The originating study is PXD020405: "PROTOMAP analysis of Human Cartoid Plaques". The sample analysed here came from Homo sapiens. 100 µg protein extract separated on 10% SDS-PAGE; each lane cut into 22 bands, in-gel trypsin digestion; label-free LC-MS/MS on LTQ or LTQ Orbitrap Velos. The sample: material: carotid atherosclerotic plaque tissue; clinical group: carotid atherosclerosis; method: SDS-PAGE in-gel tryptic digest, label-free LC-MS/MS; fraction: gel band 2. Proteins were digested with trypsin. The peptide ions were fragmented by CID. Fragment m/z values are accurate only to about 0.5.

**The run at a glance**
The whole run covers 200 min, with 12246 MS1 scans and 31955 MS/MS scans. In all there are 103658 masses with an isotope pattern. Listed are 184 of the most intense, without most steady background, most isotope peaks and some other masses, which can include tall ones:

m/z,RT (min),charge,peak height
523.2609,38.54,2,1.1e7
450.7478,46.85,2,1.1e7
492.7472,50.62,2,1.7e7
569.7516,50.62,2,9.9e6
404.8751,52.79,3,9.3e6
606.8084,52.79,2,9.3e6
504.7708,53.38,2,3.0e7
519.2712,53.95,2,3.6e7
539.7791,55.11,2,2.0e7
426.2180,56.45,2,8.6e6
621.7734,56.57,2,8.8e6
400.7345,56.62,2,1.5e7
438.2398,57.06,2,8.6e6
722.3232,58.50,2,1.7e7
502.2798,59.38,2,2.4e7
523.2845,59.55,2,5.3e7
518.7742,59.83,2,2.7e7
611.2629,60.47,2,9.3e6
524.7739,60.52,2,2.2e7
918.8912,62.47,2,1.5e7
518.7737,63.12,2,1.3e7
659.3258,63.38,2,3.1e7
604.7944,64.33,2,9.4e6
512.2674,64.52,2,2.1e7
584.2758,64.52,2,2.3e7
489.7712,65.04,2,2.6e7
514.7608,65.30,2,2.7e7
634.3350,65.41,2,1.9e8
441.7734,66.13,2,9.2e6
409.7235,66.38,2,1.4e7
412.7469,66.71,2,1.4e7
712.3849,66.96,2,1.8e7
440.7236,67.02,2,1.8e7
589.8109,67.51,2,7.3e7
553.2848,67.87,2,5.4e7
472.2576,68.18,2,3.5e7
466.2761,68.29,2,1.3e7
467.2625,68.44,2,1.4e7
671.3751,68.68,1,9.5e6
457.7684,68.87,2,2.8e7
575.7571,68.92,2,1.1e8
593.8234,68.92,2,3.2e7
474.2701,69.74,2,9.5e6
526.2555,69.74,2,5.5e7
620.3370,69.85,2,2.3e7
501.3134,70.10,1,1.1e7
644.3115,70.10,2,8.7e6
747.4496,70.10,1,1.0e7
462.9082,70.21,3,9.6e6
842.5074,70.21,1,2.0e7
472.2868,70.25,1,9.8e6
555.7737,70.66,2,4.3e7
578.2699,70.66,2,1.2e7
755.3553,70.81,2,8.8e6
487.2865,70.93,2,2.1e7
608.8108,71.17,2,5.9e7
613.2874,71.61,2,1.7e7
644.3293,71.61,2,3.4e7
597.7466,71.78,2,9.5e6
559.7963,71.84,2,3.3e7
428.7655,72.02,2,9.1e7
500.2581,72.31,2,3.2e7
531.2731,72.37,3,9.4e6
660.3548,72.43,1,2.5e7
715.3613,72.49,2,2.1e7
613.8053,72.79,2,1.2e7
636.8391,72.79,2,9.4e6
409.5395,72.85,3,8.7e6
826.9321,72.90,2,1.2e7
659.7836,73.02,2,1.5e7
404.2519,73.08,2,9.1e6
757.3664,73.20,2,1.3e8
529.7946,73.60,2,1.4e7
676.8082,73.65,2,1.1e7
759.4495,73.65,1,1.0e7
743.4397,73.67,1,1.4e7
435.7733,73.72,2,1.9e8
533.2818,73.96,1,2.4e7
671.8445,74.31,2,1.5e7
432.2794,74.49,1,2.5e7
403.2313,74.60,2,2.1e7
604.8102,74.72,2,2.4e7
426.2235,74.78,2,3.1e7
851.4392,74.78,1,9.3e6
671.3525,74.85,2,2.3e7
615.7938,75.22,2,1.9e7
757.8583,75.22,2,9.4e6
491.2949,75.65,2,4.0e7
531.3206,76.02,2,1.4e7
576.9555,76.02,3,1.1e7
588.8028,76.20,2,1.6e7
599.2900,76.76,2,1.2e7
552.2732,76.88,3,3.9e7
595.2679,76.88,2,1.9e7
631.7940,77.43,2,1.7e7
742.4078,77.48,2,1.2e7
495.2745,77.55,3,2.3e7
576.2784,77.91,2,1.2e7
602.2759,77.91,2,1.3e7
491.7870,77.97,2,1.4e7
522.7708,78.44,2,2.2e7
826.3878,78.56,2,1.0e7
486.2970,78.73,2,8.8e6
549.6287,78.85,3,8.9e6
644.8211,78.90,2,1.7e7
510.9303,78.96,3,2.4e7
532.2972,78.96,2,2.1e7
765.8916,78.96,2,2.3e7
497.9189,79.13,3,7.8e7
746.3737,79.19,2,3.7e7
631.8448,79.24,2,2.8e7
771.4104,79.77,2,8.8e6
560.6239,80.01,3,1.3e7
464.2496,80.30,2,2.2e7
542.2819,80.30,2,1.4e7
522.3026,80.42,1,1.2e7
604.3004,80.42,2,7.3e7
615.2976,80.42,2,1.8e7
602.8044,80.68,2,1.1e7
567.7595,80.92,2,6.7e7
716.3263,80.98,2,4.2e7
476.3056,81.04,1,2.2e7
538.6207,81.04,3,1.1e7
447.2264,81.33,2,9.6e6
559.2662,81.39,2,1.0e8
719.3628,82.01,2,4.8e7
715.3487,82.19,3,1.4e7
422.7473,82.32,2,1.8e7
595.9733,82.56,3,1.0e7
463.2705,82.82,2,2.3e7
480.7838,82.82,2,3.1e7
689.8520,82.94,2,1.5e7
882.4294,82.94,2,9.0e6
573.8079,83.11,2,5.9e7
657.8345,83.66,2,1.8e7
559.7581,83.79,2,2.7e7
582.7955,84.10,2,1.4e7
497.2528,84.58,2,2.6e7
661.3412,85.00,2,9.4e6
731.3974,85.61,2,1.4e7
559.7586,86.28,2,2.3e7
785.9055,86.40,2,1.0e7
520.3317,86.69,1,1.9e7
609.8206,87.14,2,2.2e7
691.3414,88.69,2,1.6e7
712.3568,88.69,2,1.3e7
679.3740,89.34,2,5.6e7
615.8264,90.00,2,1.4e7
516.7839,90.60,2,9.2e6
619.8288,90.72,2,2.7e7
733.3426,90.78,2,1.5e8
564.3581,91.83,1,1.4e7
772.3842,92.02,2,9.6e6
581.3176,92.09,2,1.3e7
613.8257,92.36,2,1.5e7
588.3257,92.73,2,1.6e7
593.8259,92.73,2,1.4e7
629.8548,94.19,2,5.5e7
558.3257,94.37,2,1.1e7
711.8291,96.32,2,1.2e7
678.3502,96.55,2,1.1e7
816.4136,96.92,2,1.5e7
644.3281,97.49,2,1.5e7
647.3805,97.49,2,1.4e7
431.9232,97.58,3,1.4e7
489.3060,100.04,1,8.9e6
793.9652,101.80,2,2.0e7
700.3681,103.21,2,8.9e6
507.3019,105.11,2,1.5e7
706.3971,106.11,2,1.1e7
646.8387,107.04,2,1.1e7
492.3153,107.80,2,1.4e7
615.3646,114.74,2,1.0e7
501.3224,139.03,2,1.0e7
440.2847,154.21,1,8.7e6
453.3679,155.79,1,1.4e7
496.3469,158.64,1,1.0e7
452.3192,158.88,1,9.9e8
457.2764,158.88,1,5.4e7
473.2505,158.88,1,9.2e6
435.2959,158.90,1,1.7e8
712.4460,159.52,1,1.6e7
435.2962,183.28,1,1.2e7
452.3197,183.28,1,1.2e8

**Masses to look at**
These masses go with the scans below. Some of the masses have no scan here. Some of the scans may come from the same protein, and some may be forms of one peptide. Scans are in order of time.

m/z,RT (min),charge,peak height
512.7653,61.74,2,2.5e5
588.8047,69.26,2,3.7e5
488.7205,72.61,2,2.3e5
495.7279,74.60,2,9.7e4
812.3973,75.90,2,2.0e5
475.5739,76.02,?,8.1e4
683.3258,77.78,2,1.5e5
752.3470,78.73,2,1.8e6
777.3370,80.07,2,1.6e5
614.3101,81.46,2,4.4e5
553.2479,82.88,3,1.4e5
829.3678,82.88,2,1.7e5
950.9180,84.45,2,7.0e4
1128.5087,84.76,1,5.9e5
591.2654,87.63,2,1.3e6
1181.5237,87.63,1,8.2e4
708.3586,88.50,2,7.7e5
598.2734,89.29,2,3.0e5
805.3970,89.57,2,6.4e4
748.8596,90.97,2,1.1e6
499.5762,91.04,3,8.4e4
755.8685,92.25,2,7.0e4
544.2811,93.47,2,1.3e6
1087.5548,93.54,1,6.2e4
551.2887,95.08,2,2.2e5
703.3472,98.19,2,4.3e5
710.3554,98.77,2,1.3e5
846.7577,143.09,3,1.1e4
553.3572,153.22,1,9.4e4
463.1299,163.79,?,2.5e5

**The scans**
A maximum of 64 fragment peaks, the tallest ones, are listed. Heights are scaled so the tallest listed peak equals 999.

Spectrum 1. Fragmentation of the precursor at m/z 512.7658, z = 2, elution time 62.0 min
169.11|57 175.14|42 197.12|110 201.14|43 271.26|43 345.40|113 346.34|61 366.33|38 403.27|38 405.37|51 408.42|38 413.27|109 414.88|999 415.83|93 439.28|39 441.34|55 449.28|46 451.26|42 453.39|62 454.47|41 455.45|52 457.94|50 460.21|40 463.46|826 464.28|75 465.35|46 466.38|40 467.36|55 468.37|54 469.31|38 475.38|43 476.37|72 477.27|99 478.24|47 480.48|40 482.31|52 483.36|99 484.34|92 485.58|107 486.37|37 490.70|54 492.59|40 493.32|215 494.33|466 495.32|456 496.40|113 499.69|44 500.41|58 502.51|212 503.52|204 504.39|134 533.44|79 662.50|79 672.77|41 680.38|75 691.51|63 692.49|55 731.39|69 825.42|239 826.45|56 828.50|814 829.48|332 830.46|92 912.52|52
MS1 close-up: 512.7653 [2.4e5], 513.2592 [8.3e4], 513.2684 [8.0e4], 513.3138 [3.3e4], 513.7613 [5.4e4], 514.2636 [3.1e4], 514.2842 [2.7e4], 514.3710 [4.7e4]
Marked peaks: y(7)++ (414.88); y(8)++ (463.46); y(7) (828.50); y(7) isotope (829.48); y(3) (345.40); b(2) (197.12); b(6)-H2O (662.50); b(6) (680.38); y(6) (731.39); a(2) (169.11); y(1) (175.14); y(4) (460.21)
Match: VPPPC(pam)DLGR
Reliability: 70%
Next best: none in contention
Protein: Latent-transforming growth factor beta-binding protein 4 (LTBP4, Q8N2S1), if the peptide is right

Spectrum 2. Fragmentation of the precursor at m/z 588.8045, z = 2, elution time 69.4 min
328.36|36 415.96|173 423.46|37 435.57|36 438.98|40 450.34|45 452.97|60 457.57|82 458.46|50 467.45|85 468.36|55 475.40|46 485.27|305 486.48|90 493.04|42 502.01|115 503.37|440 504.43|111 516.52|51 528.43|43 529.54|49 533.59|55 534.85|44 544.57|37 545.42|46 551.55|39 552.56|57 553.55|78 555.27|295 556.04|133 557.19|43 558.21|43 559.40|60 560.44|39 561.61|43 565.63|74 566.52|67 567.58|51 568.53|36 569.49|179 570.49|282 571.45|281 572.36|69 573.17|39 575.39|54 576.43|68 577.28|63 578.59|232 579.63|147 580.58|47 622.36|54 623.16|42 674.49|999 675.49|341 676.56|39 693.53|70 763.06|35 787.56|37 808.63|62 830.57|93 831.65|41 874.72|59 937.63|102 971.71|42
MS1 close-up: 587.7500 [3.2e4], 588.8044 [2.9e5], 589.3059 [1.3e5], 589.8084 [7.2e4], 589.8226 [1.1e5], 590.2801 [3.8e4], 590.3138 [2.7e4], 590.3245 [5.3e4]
Marked peaks: -
Match: no confident match

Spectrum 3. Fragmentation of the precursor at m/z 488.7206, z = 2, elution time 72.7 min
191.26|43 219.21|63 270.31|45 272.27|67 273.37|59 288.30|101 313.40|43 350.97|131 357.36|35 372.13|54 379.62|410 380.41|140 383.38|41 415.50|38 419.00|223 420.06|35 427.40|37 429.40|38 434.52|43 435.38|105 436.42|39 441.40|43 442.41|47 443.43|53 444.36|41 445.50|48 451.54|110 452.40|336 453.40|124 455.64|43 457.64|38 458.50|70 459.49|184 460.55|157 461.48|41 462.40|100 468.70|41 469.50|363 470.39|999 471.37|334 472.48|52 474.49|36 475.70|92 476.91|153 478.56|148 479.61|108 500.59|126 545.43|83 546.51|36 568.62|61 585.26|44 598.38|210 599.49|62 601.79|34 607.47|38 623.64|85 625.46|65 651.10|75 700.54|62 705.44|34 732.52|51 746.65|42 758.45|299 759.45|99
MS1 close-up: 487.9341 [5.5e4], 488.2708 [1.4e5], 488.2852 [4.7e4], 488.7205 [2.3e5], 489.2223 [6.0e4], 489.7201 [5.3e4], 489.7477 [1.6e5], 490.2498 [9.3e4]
Marked peaks: y(5)++ or b(3) (379.62); y(5) (758.45); y(4) (598.38); y(3) (435.38); y(5) isotope (759.45); y(2) (272.27); b(2) (219.21); y(4) isotope (599.49); a(2) (191.26); y(3) isotope (436.42); b(5) (705.44)
Match: FAC(cam)YYPR
Reliability: 98%
Next best: none in contention
Protein: Complement C4-A (C4A, P0C0L4) (or a close relative)

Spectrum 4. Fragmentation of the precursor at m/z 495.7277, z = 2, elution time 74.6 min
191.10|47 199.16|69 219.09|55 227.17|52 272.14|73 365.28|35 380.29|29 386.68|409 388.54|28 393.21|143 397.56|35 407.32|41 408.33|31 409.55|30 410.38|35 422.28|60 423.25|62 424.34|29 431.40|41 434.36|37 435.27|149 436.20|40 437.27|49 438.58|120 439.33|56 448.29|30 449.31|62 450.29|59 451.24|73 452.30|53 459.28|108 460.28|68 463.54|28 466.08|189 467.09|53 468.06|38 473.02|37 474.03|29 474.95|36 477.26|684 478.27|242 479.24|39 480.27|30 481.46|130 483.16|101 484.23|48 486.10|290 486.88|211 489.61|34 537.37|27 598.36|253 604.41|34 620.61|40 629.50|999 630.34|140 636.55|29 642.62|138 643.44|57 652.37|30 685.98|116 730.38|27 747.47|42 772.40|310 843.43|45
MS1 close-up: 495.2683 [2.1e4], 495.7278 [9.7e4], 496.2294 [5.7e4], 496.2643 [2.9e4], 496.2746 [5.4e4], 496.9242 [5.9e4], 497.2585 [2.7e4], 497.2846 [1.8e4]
Compared with scan 3, this peptide measures about 14.01 Da heavier. Recurring here: scan 3's b(2), y(2), y(3) and y(4). Moved by the same mass: scan 3's y(5) to 772.40.
Marked peaks: y(5)++ (386.68); y(5) (772.40); y(4) (598.36); y(3) (435.27); b(3) (393.21); y(2) (272.14); b(2) (219.09); a(2) (191.10); y(6) (843.43); y(3) isotope (436.20); a(3) (365.28)
Match: FAC(pam)YYPR
Reliability: 90%
Next best: none in contention
Protein: Complement C4-A (C4A, P0C0L4) (or a close relative)

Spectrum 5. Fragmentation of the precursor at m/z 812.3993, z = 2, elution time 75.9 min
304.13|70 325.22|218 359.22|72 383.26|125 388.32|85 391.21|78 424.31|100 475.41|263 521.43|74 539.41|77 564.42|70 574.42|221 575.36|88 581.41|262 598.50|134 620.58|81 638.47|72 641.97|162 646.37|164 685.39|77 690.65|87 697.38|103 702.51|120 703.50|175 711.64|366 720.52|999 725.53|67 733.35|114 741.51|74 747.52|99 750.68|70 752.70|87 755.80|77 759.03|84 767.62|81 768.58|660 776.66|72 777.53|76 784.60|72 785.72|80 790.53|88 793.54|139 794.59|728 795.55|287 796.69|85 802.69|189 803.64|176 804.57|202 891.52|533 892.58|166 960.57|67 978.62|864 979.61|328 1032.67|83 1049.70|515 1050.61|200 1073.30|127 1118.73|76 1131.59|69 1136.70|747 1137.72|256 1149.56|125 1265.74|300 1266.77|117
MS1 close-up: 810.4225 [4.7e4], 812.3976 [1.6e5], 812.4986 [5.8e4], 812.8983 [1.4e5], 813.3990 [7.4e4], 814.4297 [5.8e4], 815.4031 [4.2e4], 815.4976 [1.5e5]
Marked peaks: y(14)++ (720.52); y(10) (978.62); y(12) (1136.70); y(9) (891.52); y(11) (1049.70); y(14)-H2O++ (711.64); y(10) isotope (979.61); y(13) (1265.74); y(5) (475.41); y(12) isotope (1137.72); y(6) (574.42); y(8) (804.57); y(7) (703.50); y(9) isotope (892.58); b(6) (646.37); b(11) (1149.56); y(13) isotope (1266.77); b(7) (733.35); b(5) (575.36); y(4) (388.32); y(12)-H2O (1118.73); b(3) (359.22); b(11)-H2O (1131.59); y(10)-H2O (960.57)
Match: LAC(pam)ESASSTEVSGALK
Reliability: 90%
Next best: none in contention
Protein: Integrin alpha-M (ITGAM, P11215)

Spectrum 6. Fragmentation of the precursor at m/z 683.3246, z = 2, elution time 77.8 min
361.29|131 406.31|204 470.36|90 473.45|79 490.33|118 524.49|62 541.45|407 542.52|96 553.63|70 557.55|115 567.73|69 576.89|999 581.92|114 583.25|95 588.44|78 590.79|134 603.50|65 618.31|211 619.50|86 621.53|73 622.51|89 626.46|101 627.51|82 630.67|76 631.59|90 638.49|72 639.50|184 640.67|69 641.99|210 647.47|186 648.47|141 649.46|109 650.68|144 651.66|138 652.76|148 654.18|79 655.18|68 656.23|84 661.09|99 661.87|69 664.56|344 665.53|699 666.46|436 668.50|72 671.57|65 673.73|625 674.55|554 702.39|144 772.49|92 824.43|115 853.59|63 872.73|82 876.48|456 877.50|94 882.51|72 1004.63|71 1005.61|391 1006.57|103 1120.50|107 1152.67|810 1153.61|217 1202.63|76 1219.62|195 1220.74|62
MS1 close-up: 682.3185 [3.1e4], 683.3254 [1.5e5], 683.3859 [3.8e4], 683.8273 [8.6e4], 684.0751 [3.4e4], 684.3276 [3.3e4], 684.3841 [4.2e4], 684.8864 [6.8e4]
Marked peaks: y(9)++ (576.89); y(9) (1152.67); y(7) (876.48); y(8) (1005.61); b(5) (664.56); y(9) isotope (1153.61); b(10) (1219.62); y(6) (702.39); b(3) (361.29); b(4) (490.33); b(9) (1120.50); y(8) isotope (1006.57); y(10)++ (626.46); y(7) isotope (877.50); y(4) (473.45); y(5) (588.44); b(10)-NH3 (1202.63); b(10) isotope (1220.74)
Match: NVFEC(pam)NDQVVK
Reliability: 90%
Next best: none in contention
Protein: Integrin alpha-M (ITGAM, P11215)

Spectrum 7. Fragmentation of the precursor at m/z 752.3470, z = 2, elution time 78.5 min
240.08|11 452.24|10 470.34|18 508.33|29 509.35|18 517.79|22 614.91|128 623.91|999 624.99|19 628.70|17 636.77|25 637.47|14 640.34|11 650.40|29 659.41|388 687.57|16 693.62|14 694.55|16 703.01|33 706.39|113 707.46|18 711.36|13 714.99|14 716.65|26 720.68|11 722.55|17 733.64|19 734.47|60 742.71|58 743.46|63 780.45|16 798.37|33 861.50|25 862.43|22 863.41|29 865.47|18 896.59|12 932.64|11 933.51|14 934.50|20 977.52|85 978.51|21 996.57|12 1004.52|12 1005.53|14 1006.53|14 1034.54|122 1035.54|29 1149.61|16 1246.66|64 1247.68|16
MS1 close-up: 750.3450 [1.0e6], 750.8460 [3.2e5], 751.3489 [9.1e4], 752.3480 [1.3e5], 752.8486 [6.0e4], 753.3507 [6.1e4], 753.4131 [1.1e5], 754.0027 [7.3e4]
Marked peaks: y(11)++ (623.91); y(12)++ (659.41); y(11)-H2O++ (614.91); y(9) (1034.54); y(6) (706.39); y(8) (977.52); y(11) (1246.66); p-H2O++ (743.46); b(8) (798.37); y(13)++ (703.01); y(12)-H2O++ (650.40); y(4) (508.33); y(7)-NH3 (863.41); y(9)++ (517.79); y(6) isotope (707.46); y(11) isotope (1247.68)
Match: VSAPDGPC(pam)PTGFER
Reliability: 65%
Next best: none in contention
Protein: Latent-transforming growth factor beta-binding protein 4 (LTBP4, Q8N2S1), if the peptide is right

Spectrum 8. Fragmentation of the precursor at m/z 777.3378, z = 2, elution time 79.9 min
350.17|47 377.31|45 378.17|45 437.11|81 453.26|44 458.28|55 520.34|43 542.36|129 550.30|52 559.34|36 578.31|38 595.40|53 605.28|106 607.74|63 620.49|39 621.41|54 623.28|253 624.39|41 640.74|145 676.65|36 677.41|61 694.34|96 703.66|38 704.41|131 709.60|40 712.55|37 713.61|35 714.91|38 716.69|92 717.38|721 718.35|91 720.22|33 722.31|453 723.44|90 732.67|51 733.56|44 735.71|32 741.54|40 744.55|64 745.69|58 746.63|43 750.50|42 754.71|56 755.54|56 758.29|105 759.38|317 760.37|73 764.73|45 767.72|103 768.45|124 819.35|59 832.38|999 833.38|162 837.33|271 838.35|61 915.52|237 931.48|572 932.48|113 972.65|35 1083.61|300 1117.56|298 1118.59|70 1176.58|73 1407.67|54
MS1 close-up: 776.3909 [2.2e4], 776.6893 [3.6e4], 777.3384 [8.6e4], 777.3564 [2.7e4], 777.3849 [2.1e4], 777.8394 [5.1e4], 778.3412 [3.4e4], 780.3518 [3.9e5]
Marked peaks: y(7) (832.38); y(6) (717.38); y(8) (931.48); b(6) (722.31); y(9) (1117.56); b(7) (837.33); b(5) (623.28); y(7) isotope (833.38); y(10)++ (640.74); b(6)-H2O (704.41); p-H2O++ (768.45); y(8) isotope (932.48); b(5)-H2O (605.28); a(6) (694.34); y(6) isotope (718.35); b(6) isotope (723.44); b(4) (437.11); b(10) (1176.58); y(9) isotope (1118.59); b(7) isotope (838.35); b(7)-H2O (819.35); b(12) (1407.67); a(5) (595.40); y(3) (378.17); b(5) isotope (624.39); y(9)++ (559.34)
Match: SGEYWVDPNQGC(pam)K
Reliability: 70%
Next best: none in contention
Protein: Collagen alpha-1(III) chain (COL3A1, P02461), if the peptide is right

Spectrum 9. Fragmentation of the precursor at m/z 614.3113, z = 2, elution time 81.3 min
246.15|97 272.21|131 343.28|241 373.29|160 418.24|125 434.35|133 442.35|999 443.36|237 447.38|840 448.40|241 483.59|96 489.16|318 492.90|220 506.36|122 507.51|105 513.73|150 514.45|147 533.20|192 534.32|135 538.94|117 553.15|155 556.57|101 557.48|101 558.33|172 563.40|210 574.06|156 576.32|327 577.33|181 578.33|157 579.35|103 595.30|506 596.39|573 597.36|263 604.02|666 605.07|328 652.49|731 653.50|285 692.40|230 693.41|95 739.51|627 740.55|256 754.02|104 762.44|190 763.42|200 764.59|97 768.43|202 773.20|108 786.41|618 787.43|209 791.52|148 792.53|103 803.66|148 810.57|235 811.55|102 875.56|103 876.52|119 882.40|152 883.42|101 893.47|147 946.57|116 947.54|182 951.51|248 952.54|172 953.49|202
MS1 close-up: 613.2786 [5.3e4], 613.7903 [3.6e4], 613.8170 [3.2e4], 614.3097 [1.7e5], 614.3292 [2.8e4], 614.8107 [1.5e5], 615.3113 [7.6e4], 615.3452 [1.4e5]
Marked peaks: y(4) (442.35); y(6) (652.49); y(7) (739.51); b(8) (786.41); b(6) (576.32); b(5) (489.16); y(6) isotope (653.50); y(7) isotope (740.55); y(4) isotope (443.36); y(8) (810.57); y(9)++ (492.90); b(8) isotope (787.43); b(8)-H2O (768.43); b(6)-H2O (558.33); b(4) (418.24); y(8) isotope (811.55)
Match: GGEC(pam)ASPLPGLR
Reliability: 90%
Next best: none in contention
Protein: Latent-transforming growth factor beta-binding protein 4 (LTBP4, Q8N2S1)

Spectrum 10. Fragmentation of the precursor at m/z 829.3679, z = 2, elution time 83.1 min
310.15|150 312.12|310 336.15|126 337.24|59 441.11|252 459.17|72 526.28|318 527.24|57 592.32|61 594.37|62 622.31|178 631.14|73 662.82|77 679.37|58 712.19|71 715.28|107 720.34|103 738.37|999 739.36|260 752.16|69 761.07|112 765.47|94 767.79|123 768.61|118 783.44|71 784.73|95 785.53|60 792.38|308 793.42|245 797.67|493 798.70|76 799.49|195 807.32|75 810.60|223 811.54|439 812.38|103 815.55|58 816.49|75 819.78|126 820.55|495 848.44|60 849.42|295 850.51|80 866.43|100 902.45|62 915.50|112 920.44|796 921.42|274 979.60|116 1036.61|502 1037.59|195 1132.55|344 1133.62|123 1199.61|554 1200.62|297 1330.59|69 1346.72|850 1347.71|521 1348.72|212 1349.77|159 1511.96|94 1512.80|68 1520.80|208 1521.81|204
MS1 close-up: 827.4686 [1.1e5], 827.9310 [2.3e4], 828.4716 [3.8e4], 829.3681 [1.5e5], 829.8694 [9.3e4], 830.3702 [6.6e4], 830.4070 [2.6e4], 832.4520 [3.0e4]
Marked peaks: y(6) (738.37); y(11) (1346.72); b(7) (920.44); y(10) (1199.61); y(11) isotope (1347.71); y(9) (1036.61); p-H2O++ (820.55); b(9) (1132.55); y(4) (526.28); b(2) (312.12); b(6) (792.38); y(10) isotope (1200.62); y(7)-NH3 (849.42); b(7) isotope (921.42); y(6) isotope (739.36); b(3)-H2O (441.11); y(12) (1520.80); y(12) isotope (1521.81); y(9) isotope (1037.59); b(4) (622.31); y(2) (310.15); b(9) isotope (1133.62); y(8) (979.60); y(12)++ (761.07); y(6)-H2O (720.34); y(7) (866.43); y(7)-NH3 isotope (850.51); b(3) (459.17); b(11)-H2O (1330.59); a(4) (594.37); b(7)-H2O (902.45); y(7)-H2O (848.44); b(5) (679.37); y(4) isotope (527.24)
Match: HC(pam)FYGLQPDSEYK
Reliability: 90%
Next best: none in contention
Protein: Collagen alpha-1(XIV) chain (COL14A1, Q05707)

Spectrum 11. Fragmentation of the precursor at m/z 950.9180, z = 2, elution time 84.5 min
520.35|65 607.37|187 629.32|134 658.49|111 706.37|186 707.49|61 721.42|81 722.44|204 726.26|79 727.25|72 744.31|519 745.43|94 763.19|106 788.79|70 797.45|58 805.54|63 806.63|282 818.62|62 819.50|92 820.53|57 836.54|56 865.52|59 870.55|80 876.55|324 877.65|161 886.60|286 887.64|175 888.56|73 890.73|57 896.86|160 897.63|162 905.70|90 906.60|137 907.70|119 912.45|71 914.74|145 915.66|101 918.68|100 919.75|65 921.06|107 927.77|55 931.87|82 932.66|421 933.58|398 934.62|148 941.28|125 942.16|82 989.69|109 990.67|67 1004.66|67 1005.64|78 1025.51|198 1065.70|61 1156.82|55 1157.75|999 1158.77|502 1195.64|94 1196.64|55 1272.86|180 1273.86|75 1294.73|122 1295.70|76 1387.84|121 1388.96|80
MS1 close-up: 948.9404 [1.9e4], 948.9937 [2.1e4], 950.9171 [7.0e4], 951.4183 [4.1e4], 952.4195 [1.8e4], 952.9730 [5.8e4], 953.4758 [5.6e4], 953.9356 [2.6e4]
Marked peaks: y(11) (1157.75); b(6) (744.31); y(11) isotope (1158.77); y(8) (876.55); y(15)++ (806.63); b(9) (1025.51); y(5) (607.37); y(6) (706.37); y(12) (1272.86); y(8) isotope (877.65); b(5) (629.32); b(12) (1294.73); y(13) (1387.84); y(9) (989.69); y(14)++ (763.19); b(11) (1195.64); b(6) isotope (745.43); y(7) (819.50); y(13) isotope (1388.96); b(6)-H2O (726.26); b(12) isotope (1295.70); y(12) isotope (1273.86); b(8) (912.45); y(9) isotope (990.67); y(4) (520.35); y(6) isotope (707.49); y(15)-H2O++ (797.45); y(7) isotope (820.53); b(11) isotope (1196.64)
Match: C(pam)DSHDDPALGLVSGQC(cam)R
Reliability: 70%
Next best: none in contention
Protein: Laminin subunit beta-2 (LAMB2, P55268), if the peptide is right

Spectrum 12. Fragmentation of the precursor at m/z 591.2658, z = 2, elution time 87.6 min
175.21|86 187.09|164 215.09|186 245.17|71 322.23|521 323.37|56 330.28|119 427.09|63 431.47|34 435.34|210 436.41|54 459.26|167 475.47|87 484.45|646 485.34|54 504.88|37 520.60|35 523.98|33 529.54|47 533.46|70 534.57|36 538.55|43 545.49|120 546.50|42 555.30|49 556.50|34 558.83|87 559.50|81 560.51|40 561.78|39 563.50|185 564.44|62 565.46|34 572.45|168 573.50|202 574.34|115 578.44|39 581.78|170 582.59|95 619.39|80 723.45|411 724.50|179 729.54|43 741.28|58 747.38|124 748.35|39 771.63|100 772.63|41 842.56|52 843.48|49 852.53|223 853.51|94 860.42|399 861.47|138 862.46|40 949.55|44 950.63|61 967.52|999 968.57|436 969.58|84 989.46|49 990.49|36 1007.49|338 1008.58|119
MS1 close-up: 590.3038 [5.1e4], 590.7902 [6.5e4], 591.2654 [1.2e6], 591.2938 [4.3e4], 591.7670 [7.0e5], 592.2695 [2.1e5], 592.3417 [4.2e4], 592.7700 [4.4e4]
Marked peaks: y(7) (967.52); y(7)++ (484.45); y(2) (322.23); y(7) isotope (968.57); y(5) (723.45); b(7) (860.42); b(8) (1007.49); y(6) (852.53); y(3) (435.34); b(2) (215.09); y(4) (563.50); y(5) isotope (724.50); b(4) (459.26); a(2) (187.09); b(7) isotope (861.47); b(6) (747.38); b(3) (330.28); b(8) isotope (1008.58); y(6) isotope (853.51); y(7)-H2O++ (475.47); y(1) (175.21); b(5) (619.39); y(4) isotope (564.44); y(3) isotope (436.41); b(7)-H2O (842.56); b(8)-H2O (989.46); y(7)-H2O (949.55); b(6) isotope (748.35)
Match: DVDEC(cam)QLFR
Reliability: 99%
Next best: none in contention
Protein: Latent-transforming growth factor beta-binding protein 4 (LTBP4, Q8N2S1)

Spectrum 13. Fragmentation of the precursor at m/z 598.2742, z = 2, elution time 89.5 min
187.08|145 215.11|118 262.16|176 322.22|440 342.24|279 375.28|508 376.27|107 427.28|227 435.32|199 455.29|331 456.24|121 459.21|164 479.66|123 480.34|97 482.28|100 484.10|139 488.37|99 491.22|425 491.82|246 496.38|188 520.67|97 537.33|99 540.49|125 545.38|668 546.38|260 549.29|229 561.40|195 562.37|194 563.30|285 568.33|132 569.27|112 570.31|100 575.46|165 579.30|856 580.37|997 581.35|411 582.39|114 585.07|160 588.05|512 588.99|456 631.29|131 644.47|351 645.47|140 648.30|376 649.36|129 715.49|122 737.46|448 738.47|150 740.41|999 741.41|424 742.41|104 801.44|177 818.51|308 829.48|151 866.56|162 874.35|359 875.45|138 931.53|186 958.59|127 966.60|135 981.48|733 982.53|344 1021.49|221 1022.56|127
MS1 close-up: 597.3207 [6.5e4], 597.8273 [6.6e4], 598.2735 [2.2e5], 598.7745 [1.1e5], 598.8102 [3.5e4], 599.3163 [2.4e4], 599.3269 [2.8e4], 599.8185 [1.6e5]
Relative to scan 12, the neutral mass is about 14.02 Da heavier. Recurring here: that scan's b(2), b(4), y(2), y(3) and y(4). Shifted by that mass: that scan's b(7) to 874.35, b(8) to 1021.49, y(5) to 737.46, y(6) to 866.56, y(7) to 981.48.
Marked peaks: y(7) (981.48); y(5) (737.46); y(2) (322.22); y(7)++ (491.22); b(7) (874.35); y(7) isotope (982.53); y(4) (563.30); b(8) (1021.49); y(3) (435.32); b(4) (459.21); y(6) (866.56); y(5) isotope (738.47); a(2) (187.08); b(7) isotope (875.45); b(8) isotope (1022.56); b(2) (215.11)
Match: DVDEC(pam)QLFR
Reliability: 75%
Next best: none in contention
Protein: Latent-transforming growth factor beta-binding protein 4 (LTBP4, Q8N2S1), if the peptide is right

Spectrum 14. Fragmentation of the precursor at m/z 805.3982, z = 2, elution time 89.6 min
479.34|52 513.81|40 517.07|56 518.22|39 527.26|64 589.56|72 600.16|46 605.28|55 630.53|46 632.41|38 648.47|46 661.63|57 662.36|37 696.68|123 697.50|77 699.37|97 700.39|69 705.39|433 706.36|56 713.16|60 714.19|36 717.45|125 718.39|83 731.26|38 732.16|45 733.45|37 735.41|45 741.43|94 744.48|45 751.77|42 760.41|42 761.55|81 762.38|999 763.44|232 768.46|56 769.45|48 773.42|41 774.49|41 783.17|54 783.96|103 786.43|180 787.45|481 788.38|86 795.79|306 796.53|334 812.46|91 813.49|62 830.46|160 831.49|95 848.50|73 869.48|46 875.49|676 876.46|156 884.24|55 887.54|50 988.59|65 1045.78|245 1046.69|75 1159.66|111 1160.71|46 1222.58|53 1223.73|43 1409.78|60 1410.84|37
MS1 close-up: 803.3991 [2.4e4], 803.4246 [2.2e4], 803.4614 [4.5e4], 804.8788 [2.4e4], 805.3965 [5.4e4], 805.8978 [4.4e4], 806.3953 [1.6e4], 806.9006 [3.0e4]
Marked peaks: y(7) (762.38); y(8) (875.49); y(6) (705.39); p-H2O++ (796.53); y(10) (1045.78); y(7) isotope (763.44); b(8)-H2O (830.46); y(8) isotope (876.46); b(7)-H2O (717.45); y(11) (1159.66); y(10) isotope (1046.69); b(8) (848.50); y(9) (988.59); y(13) (1409.78); y(6) isotope (706.36); b(6)-NH3 (605.28); y(4) (479.34); b(9)-H2O (887.54); y(11) isotope (1160.71); b(7) (735.41); y(7)-H2O (744.48); y(13) isotope (1410.84)
Match: TVSYNGILGPEC(pam)GTK
Reliability: 70%
Next best: none in contention
Protein: Protein-glutamine gamma-glutamyltransferase 2 (TGM2, P21980), if the peptide is right

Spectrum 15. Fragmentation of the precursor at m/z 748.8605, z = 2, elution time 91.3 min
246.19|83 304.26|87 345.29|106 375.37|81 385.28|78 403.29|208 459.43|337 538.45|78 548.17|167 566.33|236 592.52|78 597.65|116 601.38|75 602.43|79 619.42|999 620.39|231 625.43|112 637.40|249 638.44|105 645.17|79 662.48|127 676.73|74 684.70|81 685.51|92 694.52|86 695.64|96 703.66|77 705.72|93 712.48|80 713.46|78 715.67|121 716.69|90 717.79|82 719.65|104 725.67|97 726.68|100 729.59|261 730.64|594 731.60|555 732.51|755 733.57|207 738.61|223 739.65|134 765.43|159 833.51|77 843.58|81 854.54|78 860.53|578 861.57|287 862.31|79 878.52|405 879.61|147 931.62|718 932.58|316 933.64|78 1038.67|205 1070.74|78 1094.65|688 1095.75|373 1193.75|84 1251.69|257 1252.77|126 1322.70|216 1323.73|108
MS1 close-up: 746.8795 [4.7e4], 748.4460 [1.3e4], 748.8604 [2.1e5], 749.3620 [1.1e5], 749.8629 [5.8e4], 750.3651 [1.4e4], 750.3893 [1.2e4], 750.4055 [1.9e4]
Marked peaks: y(5) (619.42); y(6) (732.51); y(8) (931.62); y(9) (1094.65); y(7) (860.53); b(8) (878.52); y(9) isotope (1095.75); y(4) (459.43); y(8) isotope (932.58); y(7) isotope (861.57); b(11) (1251.69); b(6) (637.40); b(5) (566.33); y(5) isotope (620.39); b(12) or y(11) (1322.70); b(4) (403.29); y(6) isotope (733.57); b(9) (1038.67); b(7) (765.43); b(8) isotope (879.61); b(11) isotope (1252.77); y(10)++ (597.65); y(3) (345.29); b(6) isotope (638.44); y(12)++ (705.72); b(3) (304.26); y(10) (1193.75); y(2) (246.19); a(4) (375.37); y(5)-NH3 (602.43); b(4)-H2O (385.28); a(5) (538.45); y(5)-H2O (601.38)
Match: SSEVYAQLC(cam)NVAR
Reliability: 99%
Next best: none in contention
Protein: Latent-transforming growth factor beta-binding protein 2 (LTBP2, Q14767)

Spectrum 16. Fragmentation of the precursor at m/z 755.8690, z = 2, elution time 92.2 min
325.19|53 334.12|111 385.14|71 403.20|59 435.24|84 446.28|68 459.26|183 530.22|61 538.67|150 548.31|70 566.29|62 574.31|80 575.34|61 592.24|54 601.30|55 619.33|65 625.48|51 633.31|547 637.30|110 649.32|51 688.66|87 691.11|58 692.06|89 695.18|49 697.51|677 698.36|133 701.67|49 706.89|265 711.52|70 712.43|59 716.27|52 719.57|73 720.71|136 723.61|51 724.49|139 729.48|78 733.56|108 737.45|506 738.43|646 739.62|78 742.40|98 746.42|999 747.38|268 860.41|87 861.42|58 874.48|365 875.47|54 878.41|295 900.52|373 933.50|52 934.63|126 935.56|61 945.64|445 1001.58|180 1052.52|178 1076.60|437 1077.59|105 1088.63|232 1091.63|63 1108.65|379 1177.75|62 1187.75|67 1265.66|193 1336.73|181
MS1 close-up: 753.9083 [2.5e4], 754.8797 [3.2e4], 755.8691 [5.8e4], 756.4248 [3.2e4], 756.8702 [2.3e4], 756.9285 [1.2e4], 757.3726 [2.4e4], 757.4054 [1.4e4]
Against scan 15, the neutral mass is about 14.02 Da heavier. The peaks in common include scan 15's b(4), b(5), b(6), b(8) and y(4). Moved by the same mass: scan 15's b(9) to 1052.52, b(11) to 1265.66, y(5) to 633.31, y(6) to 746.42, y(7) to 874.48.
Marked peaks: y(6) (746.42); y(5) (633.31); y(8) (945.64); y(9) (1108.65); y(7) (874.48); b(8) (878.41); b(11) (1265.66); y(4) (459.26); y(11) (1336.73); b(9) (1052.52); b(6) (637.30); b(8)-H2O (860.41); y(6)-NH3 (729.48); b(4)-H2O (385.14); b(5)-H2O (548.31); b(6)-H2O (619.33); y(9)-NH3 (1091.63); b(5) (566.29); b(4) (403.20); y(7) isotope (875.47)
Match: SSEVYAQLC(pam)NVAR
Reliability: 90%
Next best: none in contention
Protein: Latent-transforming growth factor beta-binding protein 2 (LTBP2, Q14767)

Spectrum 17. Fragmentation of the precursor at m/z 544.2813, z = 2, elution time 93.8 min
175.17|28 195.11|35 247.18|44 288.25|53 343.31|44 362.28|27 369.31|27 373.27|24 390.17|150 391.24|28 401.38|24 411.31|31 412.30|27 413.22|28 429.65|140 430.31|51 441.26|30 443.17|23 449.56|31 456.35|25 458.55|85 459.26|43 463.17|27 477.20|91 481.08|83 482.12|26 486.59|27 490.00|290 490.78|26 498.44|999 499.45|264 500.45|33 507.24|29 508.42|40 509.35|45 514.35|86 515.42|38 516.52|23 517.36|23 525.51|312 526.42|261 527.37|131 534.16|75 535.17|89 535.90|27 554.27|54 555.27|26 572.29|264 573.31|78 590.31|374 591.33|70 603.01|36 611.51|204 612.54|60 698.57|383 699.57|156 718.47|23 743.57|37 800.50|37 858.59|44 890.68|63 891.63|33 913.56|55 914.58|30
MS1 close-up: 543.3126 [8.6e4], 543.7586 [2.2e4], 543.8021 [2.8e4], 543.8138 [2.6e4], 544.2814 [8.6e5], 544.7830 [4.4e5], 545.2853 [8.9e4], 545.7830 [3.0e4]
Marked peaks: y(4) (498.44); y(6) (698.57); b(6) (590.31); b(6)-H2O (572.29); y(4) isotope (499.45); y(5) (611.51); y(6) isotope (699.57); b(4) (390.17); b(5) (477.20); p-H2O++ (535.17); y(8)++ (458.55); b(6)-H2O isotope (573.31); b(6) isotope (591.33); y(5) isotope (612.54); b(9) (913.56); y(2) (288.25); y(7) (858.59); b(5)-H2O (459.26); b(8) (800.50); b(9) isotope (914.58); y(1) (175.17); b(4) isotope (391.24); a(4) (362.28); y(3) (401.38)
Match: DGGC(cam)SLPILR
Reliability: 99%
Next best: none in contention
Protein: Latent-transforming growth factor beta-binding protein 4 (LTBP4, Q8N2S1)

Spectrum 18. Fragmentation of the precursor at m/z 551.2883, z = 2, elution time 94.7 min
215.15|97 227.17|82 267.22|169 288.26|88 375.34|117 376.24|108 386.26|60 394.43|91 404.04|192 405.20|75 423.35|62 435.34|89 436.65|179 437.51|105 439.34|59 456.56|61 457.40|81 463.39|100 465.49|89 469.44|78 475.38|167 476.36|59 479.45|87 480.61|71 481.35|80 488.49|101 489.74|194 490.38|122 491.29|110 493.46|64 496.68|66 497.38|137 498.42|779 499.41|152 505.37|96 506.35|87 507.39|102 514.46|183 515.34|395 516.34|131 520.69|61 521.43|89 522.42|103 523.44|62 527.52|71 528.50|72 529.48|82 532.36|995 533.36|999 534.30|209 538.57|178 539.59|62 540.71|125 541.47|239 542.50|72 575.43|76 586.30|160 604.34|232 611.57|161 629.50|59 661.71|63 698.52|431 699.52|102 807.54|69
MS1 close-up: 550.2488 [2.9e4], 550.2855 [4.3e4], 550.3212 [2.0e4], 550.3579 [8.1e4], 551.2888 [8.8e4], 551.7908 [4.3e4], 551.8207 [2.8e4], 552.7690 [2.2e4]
Compared with scan 17, this peptide measures about 14.01 Da heavier. Shared peaks include that scan's y(2), y(4), y(5) and y(6). Moved by the same mass, divided by the ion's charge: scan 17's b(6) to 604.34, y(8)++ to 465.49.
Marked peaks: y(4) (498.42); y(6) (698.52); b(6) (604.34); y(5) (611.57); b(6)-H2O (586.30); y(4) isotope (499.41); y(6) isotope (699.52); y(8)++ (465.49); y(2) (288.26); y(4)-NH3 (481.35); b(4)-H2O (386.26)
Match: DGGC(pam)SLPILR
Reliability: 90%
Next best: none in contention
Protein: Latent-transforming growth factor beta-binding protein 4 (LTBP4, Q8N2S1)

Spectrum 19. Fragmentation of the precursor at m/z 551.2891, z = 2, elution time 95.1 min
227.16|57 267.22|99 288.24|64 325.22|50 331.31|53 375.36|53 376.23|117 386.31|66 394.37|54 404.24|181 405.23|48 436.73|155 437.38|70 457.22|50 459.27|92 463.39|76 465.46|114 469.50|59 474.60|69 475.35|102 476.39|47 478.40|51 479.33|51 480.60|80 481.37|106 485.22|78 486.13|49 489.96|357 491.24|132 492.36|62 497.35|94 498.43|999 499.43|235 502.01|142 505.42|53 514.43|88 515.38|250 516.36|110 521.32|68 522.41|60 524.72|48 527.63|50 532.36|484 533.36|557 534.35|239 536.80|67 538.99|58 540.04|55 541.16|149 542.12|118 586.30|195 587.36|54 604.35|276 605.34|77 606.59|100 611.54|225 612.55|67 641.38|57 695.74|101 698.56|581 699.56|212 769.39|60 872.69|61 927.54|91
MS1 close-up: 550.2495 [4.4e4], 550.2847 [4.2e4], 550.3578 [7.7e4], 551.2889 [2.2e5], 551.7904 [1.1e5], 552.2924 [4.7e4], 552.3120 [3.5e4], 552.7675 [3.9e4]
Same precursor as scan 18 and at about the same time. Shared peaks include that scan's b(6), y(2), y(4), y(5), y(6) and y(8)++.
Marked peaks: y(4) (498.43); y(6) (698.56); b(6) (604.35); y(4) isotope (499.43); y(5) (611.54); y(6) isotope (699.56); b(6)-H2O (586.30); b(4) (404.24); b(5) (491.24); a(4) (376.23); y(8)++ (465.46); y(4)-NH3 (481.37); b(9) (927.54); b(6) isotope (605.34); y(5) isotope (612.55); b(4)-H2O (386.31); y(2) (288.24); y(7) (872.69); b(6)-H2O isotope (587.36); b(4) isotope (405.23)
Match: DGGC(pam)SLPILR
Reliability: 90%
Next best: none in contention
Protein: Latent-transforming growth factor beta-binding protein 4 (LTBP4, Q8N2S1)

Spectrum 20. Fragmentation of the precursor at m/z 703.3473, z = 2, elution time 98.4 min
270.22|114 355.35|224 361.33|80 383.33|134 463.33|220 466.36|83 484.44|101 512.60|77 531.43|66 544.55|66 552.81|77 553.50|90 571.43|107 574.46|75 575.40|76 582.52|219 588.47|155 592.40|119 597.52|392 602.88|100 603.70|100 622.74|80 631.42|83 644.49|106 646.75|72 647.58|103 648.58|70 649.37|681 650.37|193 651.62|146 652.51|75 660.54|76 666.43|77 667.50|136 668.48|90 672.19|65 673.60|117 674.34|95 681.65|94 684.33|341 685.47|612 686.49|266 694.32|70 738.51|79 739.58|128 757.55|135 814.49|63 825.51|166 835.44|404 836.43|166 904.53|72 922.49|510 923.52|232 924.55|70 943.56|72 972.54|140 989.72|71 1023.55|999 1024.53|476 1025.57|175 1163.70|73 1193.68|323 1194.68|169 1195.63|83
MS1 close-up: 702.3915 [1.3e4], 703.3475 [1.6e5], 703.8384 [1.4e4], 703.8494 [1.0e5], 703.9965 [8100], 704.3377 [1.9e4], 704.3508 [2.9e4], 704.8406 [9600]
Marked peaks: y(9) (1023.55); y(6) (649.37); y(8) (922.49); y(9) isotope (1024.53); y(7) (835.44); y(11)++ (597.52); y(11) (1193.68); y(8) isotope (923.52); a(4) (355.35); y(4) (463.33); y(6) isotope (650.37); y(11) isotope (1194.68); y(7) isotope (836.43); y(11)-H2O++ (588.47); b(7) (757.55); b(4) (383.33); b(7)-H2O (739.58); y(5) (592.40); b(3) (270.22); b(6) (571.43); b(5) (484.44); b(6)-H2O (553.50); b(5)-H2O (466.36); y(9)++ (512.60); y(5)-NH3 (575.40); y(5)-H2O (574.46); y(8)-H2O (904.53); b(9) (943.56); b(8) (814.49)
Match: LVGITSWGEGC(cam)AR
Reliability: 99%
Next best: none in contention
Protein: Plasma kallikrein (KLKB1, P03952)

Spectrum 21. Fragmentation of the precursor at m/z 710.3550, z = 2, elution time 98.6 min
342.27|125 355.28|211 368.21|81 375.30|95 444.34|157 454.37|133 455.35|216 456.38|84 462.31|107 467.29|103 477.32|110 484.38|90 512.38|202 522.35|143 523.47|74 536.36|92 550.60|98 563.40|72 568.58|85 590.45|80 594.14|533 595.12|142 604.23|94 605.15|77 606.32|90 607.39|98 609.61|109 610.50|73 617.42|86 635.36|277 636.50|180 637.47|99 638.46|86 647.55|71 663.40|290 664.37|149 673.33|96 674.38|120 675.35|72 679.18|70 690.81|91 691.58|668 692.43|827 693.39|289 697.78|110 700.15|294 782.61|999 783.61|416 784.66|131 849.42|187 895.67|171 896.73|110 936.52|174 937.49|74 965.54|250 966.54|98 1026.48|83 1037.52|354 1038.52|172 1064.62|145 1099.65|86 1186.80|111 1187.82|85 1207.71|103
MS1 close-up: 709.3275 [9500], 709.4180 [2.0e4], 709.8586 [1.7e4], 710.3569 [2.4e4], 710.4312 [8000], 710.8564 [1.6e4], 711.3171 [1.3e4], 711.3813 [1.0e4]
Marked peaks: y(9) (1037.52); y(6) (663.40); a(4) (355.28); y(7) (849.42); y(8) (936.52); y(9) isotope (1038.52); y(6) isotope (664.37); y(4) (477.32); y(11) (1207.71); y(5) (606.32); b(5) (484.38); y(8) isotope (937.49)
Match: LVGITSWGEGC(pam)AR
Reliability: 35%
Next best: none in contention
Protein: Plasma kallikrein (KLKB1, P03952), if the peptide is right

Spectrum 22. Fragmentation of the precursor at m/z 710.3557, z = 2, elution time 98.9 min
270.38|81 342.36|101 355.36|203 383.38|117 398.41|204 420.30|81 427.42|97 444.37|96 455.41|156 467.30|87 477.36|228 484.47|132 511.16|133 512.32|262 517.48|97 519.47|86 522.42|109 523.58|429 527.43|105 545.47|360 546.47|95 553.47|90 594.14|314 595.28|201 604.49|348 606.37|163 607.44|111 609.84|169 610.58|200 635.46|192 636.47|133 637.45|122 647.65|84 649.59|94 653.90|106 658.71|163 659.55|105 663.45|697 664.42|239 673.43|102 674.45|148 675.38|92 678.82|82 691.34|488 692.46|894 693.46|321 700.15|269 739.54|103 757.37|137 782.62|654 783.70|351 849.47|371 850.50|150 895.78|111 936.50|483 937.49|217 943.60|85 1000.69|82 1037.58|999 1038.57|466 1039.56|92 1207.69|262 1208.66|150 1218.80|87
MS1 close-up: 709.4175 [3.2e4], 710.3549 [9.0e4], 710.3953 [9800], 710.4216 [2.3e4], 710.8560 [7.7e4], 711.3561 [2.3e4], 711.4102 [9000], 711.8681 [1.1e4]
Relative to scan 20, the neutral mass is about 14.02 Da heavier. Shared peaks include scan 20's b(3), b(4), b(5) and b(9). Shifted by that mass: that scan's y(4) to 477.36, y(5) to 606.37, y(6) to 663.45, y(7) to 849.47, y(8) to 936.50.
Marked peaks: y(9) (1037.58); y(6) (663.45); y(8) (936.50); y(9) isotope (1038.57); y(7) (849.47); y(11)++ (604.49); y(11) (1207.69); y(6) isotope (664.42); y(4) (477.36); y(8) isotope (937.49); a(4) (355.36); y(5) (606.37); y(7) isotope (850.50); y(11) isotope (1208.66); b(5) (484.47); b(4) (383.38); y(12)++ (653.90); b(7)-H2O (739.54); b(6)-H2O (553.47); y(9)++ (519.47); b(9) (943.60); b(10) (1000.69); y(3) (420.30); b(3) (270.38)
Match: LVGITSWGEGC(pam)AR
Reliability: 70%
Next best: none in contention
Protein: Plasma kallikrein (KLKB1, P03952), if the peptide is right

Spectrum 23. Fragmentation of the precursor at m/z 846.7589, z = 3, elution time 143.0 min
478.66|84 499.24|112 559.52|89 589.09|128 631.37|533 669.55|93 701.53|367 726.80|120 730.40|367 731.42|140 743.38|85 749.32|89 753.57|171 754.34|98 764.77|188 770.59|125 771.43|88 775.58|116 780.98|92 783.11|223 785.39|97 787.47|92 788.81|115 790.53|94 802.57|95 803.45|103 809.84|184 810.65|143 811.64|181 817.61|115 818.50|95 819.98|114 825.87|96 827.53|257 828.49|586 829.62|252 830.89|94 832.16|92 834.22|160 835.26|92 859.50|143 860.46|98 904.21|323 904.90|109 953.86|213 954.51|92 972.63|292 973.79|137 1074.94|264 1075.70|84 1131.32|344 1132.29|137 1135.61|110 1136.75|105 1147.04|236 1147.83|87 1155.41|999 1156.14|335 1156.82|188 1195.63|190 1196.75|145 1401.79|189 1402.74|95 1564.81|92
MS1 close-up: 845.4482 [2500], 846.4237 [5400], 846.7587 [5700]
Marked peaks: b(12)++ (701.53); y(6) (730.40); y(15)++ (904.21); y(6) isotope (731.42); b(15)++ (904.90)
Match: LGVLYWKLDADKYENDPELEK
Reliability: 80%
Next best: none in contention
Protein: Acireductone dioxygenase (ADI1, Q9BV57), if the peptide is right

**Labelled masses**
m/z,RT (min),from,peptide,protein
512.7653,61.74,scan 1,VPPPC(pam)DLGR (uncertain),"LTBP4, if the peptide is right"
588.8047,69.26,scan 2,unknown,-
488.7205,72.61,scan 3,FAC(cam)YYPR,C4A (or a close relative)
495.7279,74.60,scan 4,FAC(pam)YYPR,C4A (or a close relative)
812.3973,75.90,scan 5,LAC(pam)ESASSTEVSGALK,ITGAM
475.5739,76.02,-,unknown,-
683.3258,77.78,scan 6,NVFEC(pam)NDQVVK,ITGAM
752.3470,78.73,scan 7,VSAPDGPC(pam)PTGFER (uncertain),"LTBP4, if the peptide is right"
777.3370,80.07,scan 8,SGEYWVDPNQGC(pam)K (uncertain),"COL3A1, if the peptide is right"
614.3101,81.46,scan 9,GGEC(pam)ASPLPGLR,LTBP4
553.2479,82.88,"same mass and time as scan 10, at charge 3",HC(pam)FYGLQPDSEYK,COL14A1
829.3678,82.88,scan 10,HC(pam)FYGLQPDSEYK,COL14A1
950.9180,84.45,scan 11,C(pam)DSHDDPALGLVSGQC(cam)R (uncertain),"LAMB2, if the peptide is right"
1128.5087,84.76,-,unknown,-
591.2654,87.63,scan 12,DVDEC(cam)QLFR,LTBP4
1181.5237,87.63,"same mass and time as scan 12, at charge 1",DVDEC(cam)QLFR,LTBP4
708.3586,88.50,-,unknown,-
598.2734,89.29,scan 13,DVDEC(pam)QLFR (uncertain),"LTBP4, if the peptide is right"
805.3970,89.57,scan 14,TVSYNGILGPEC(pam)GTK (uncertain),"TGM2, if the peptide is right"
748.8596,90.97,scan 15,SSEVYAQLC(cam)NVAR,LTBP2
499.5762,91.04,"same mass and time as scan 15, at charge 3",SSEVYAQLC(cam)NVAR,LTBP2
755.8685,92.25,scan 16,SSEVYAQLC(pam)NVAR,LTBP2
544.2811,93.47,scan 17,DGGC(cam)SLPILR,LTBP4
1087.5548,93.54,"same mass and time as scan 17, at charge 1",DGGC(cam)SLPILR,LTBP4
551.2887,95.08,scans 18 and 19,DGGC(pam)SLPILR,LTBP4
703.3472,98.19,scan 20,LVGITSWGEGC(cam)AR,KLKB1
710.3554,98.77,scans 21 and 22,LVGITSWGEGC(pam)AR (uncertain),"KLKB1, if the peptide is right"
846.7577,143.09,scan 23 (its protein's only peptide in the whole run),LGVLYWKLDADKYENDPELEK (uncertain),"ADI1, if the peptide is right (rests on one peptide)"
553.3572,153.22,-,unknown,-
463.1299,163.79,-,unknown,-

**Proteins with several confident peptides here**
- Scans 5 and 6: 2 peptides of Integrin alpha-M (ITGAM, P11215). These scans cover residues 634-644 and 845-860 of its 1152 residues.
- Scans 9, 12, 17, 18 and 19: 3 peptides of Latent-transforming growth factor beta-binding protein 4 (LTBP4, Q8N2S1). These scans cover residues 295-306, 415-424 and 1253-1261 of its 1624 residues. Scans 1, 7 and 13 may belong here too.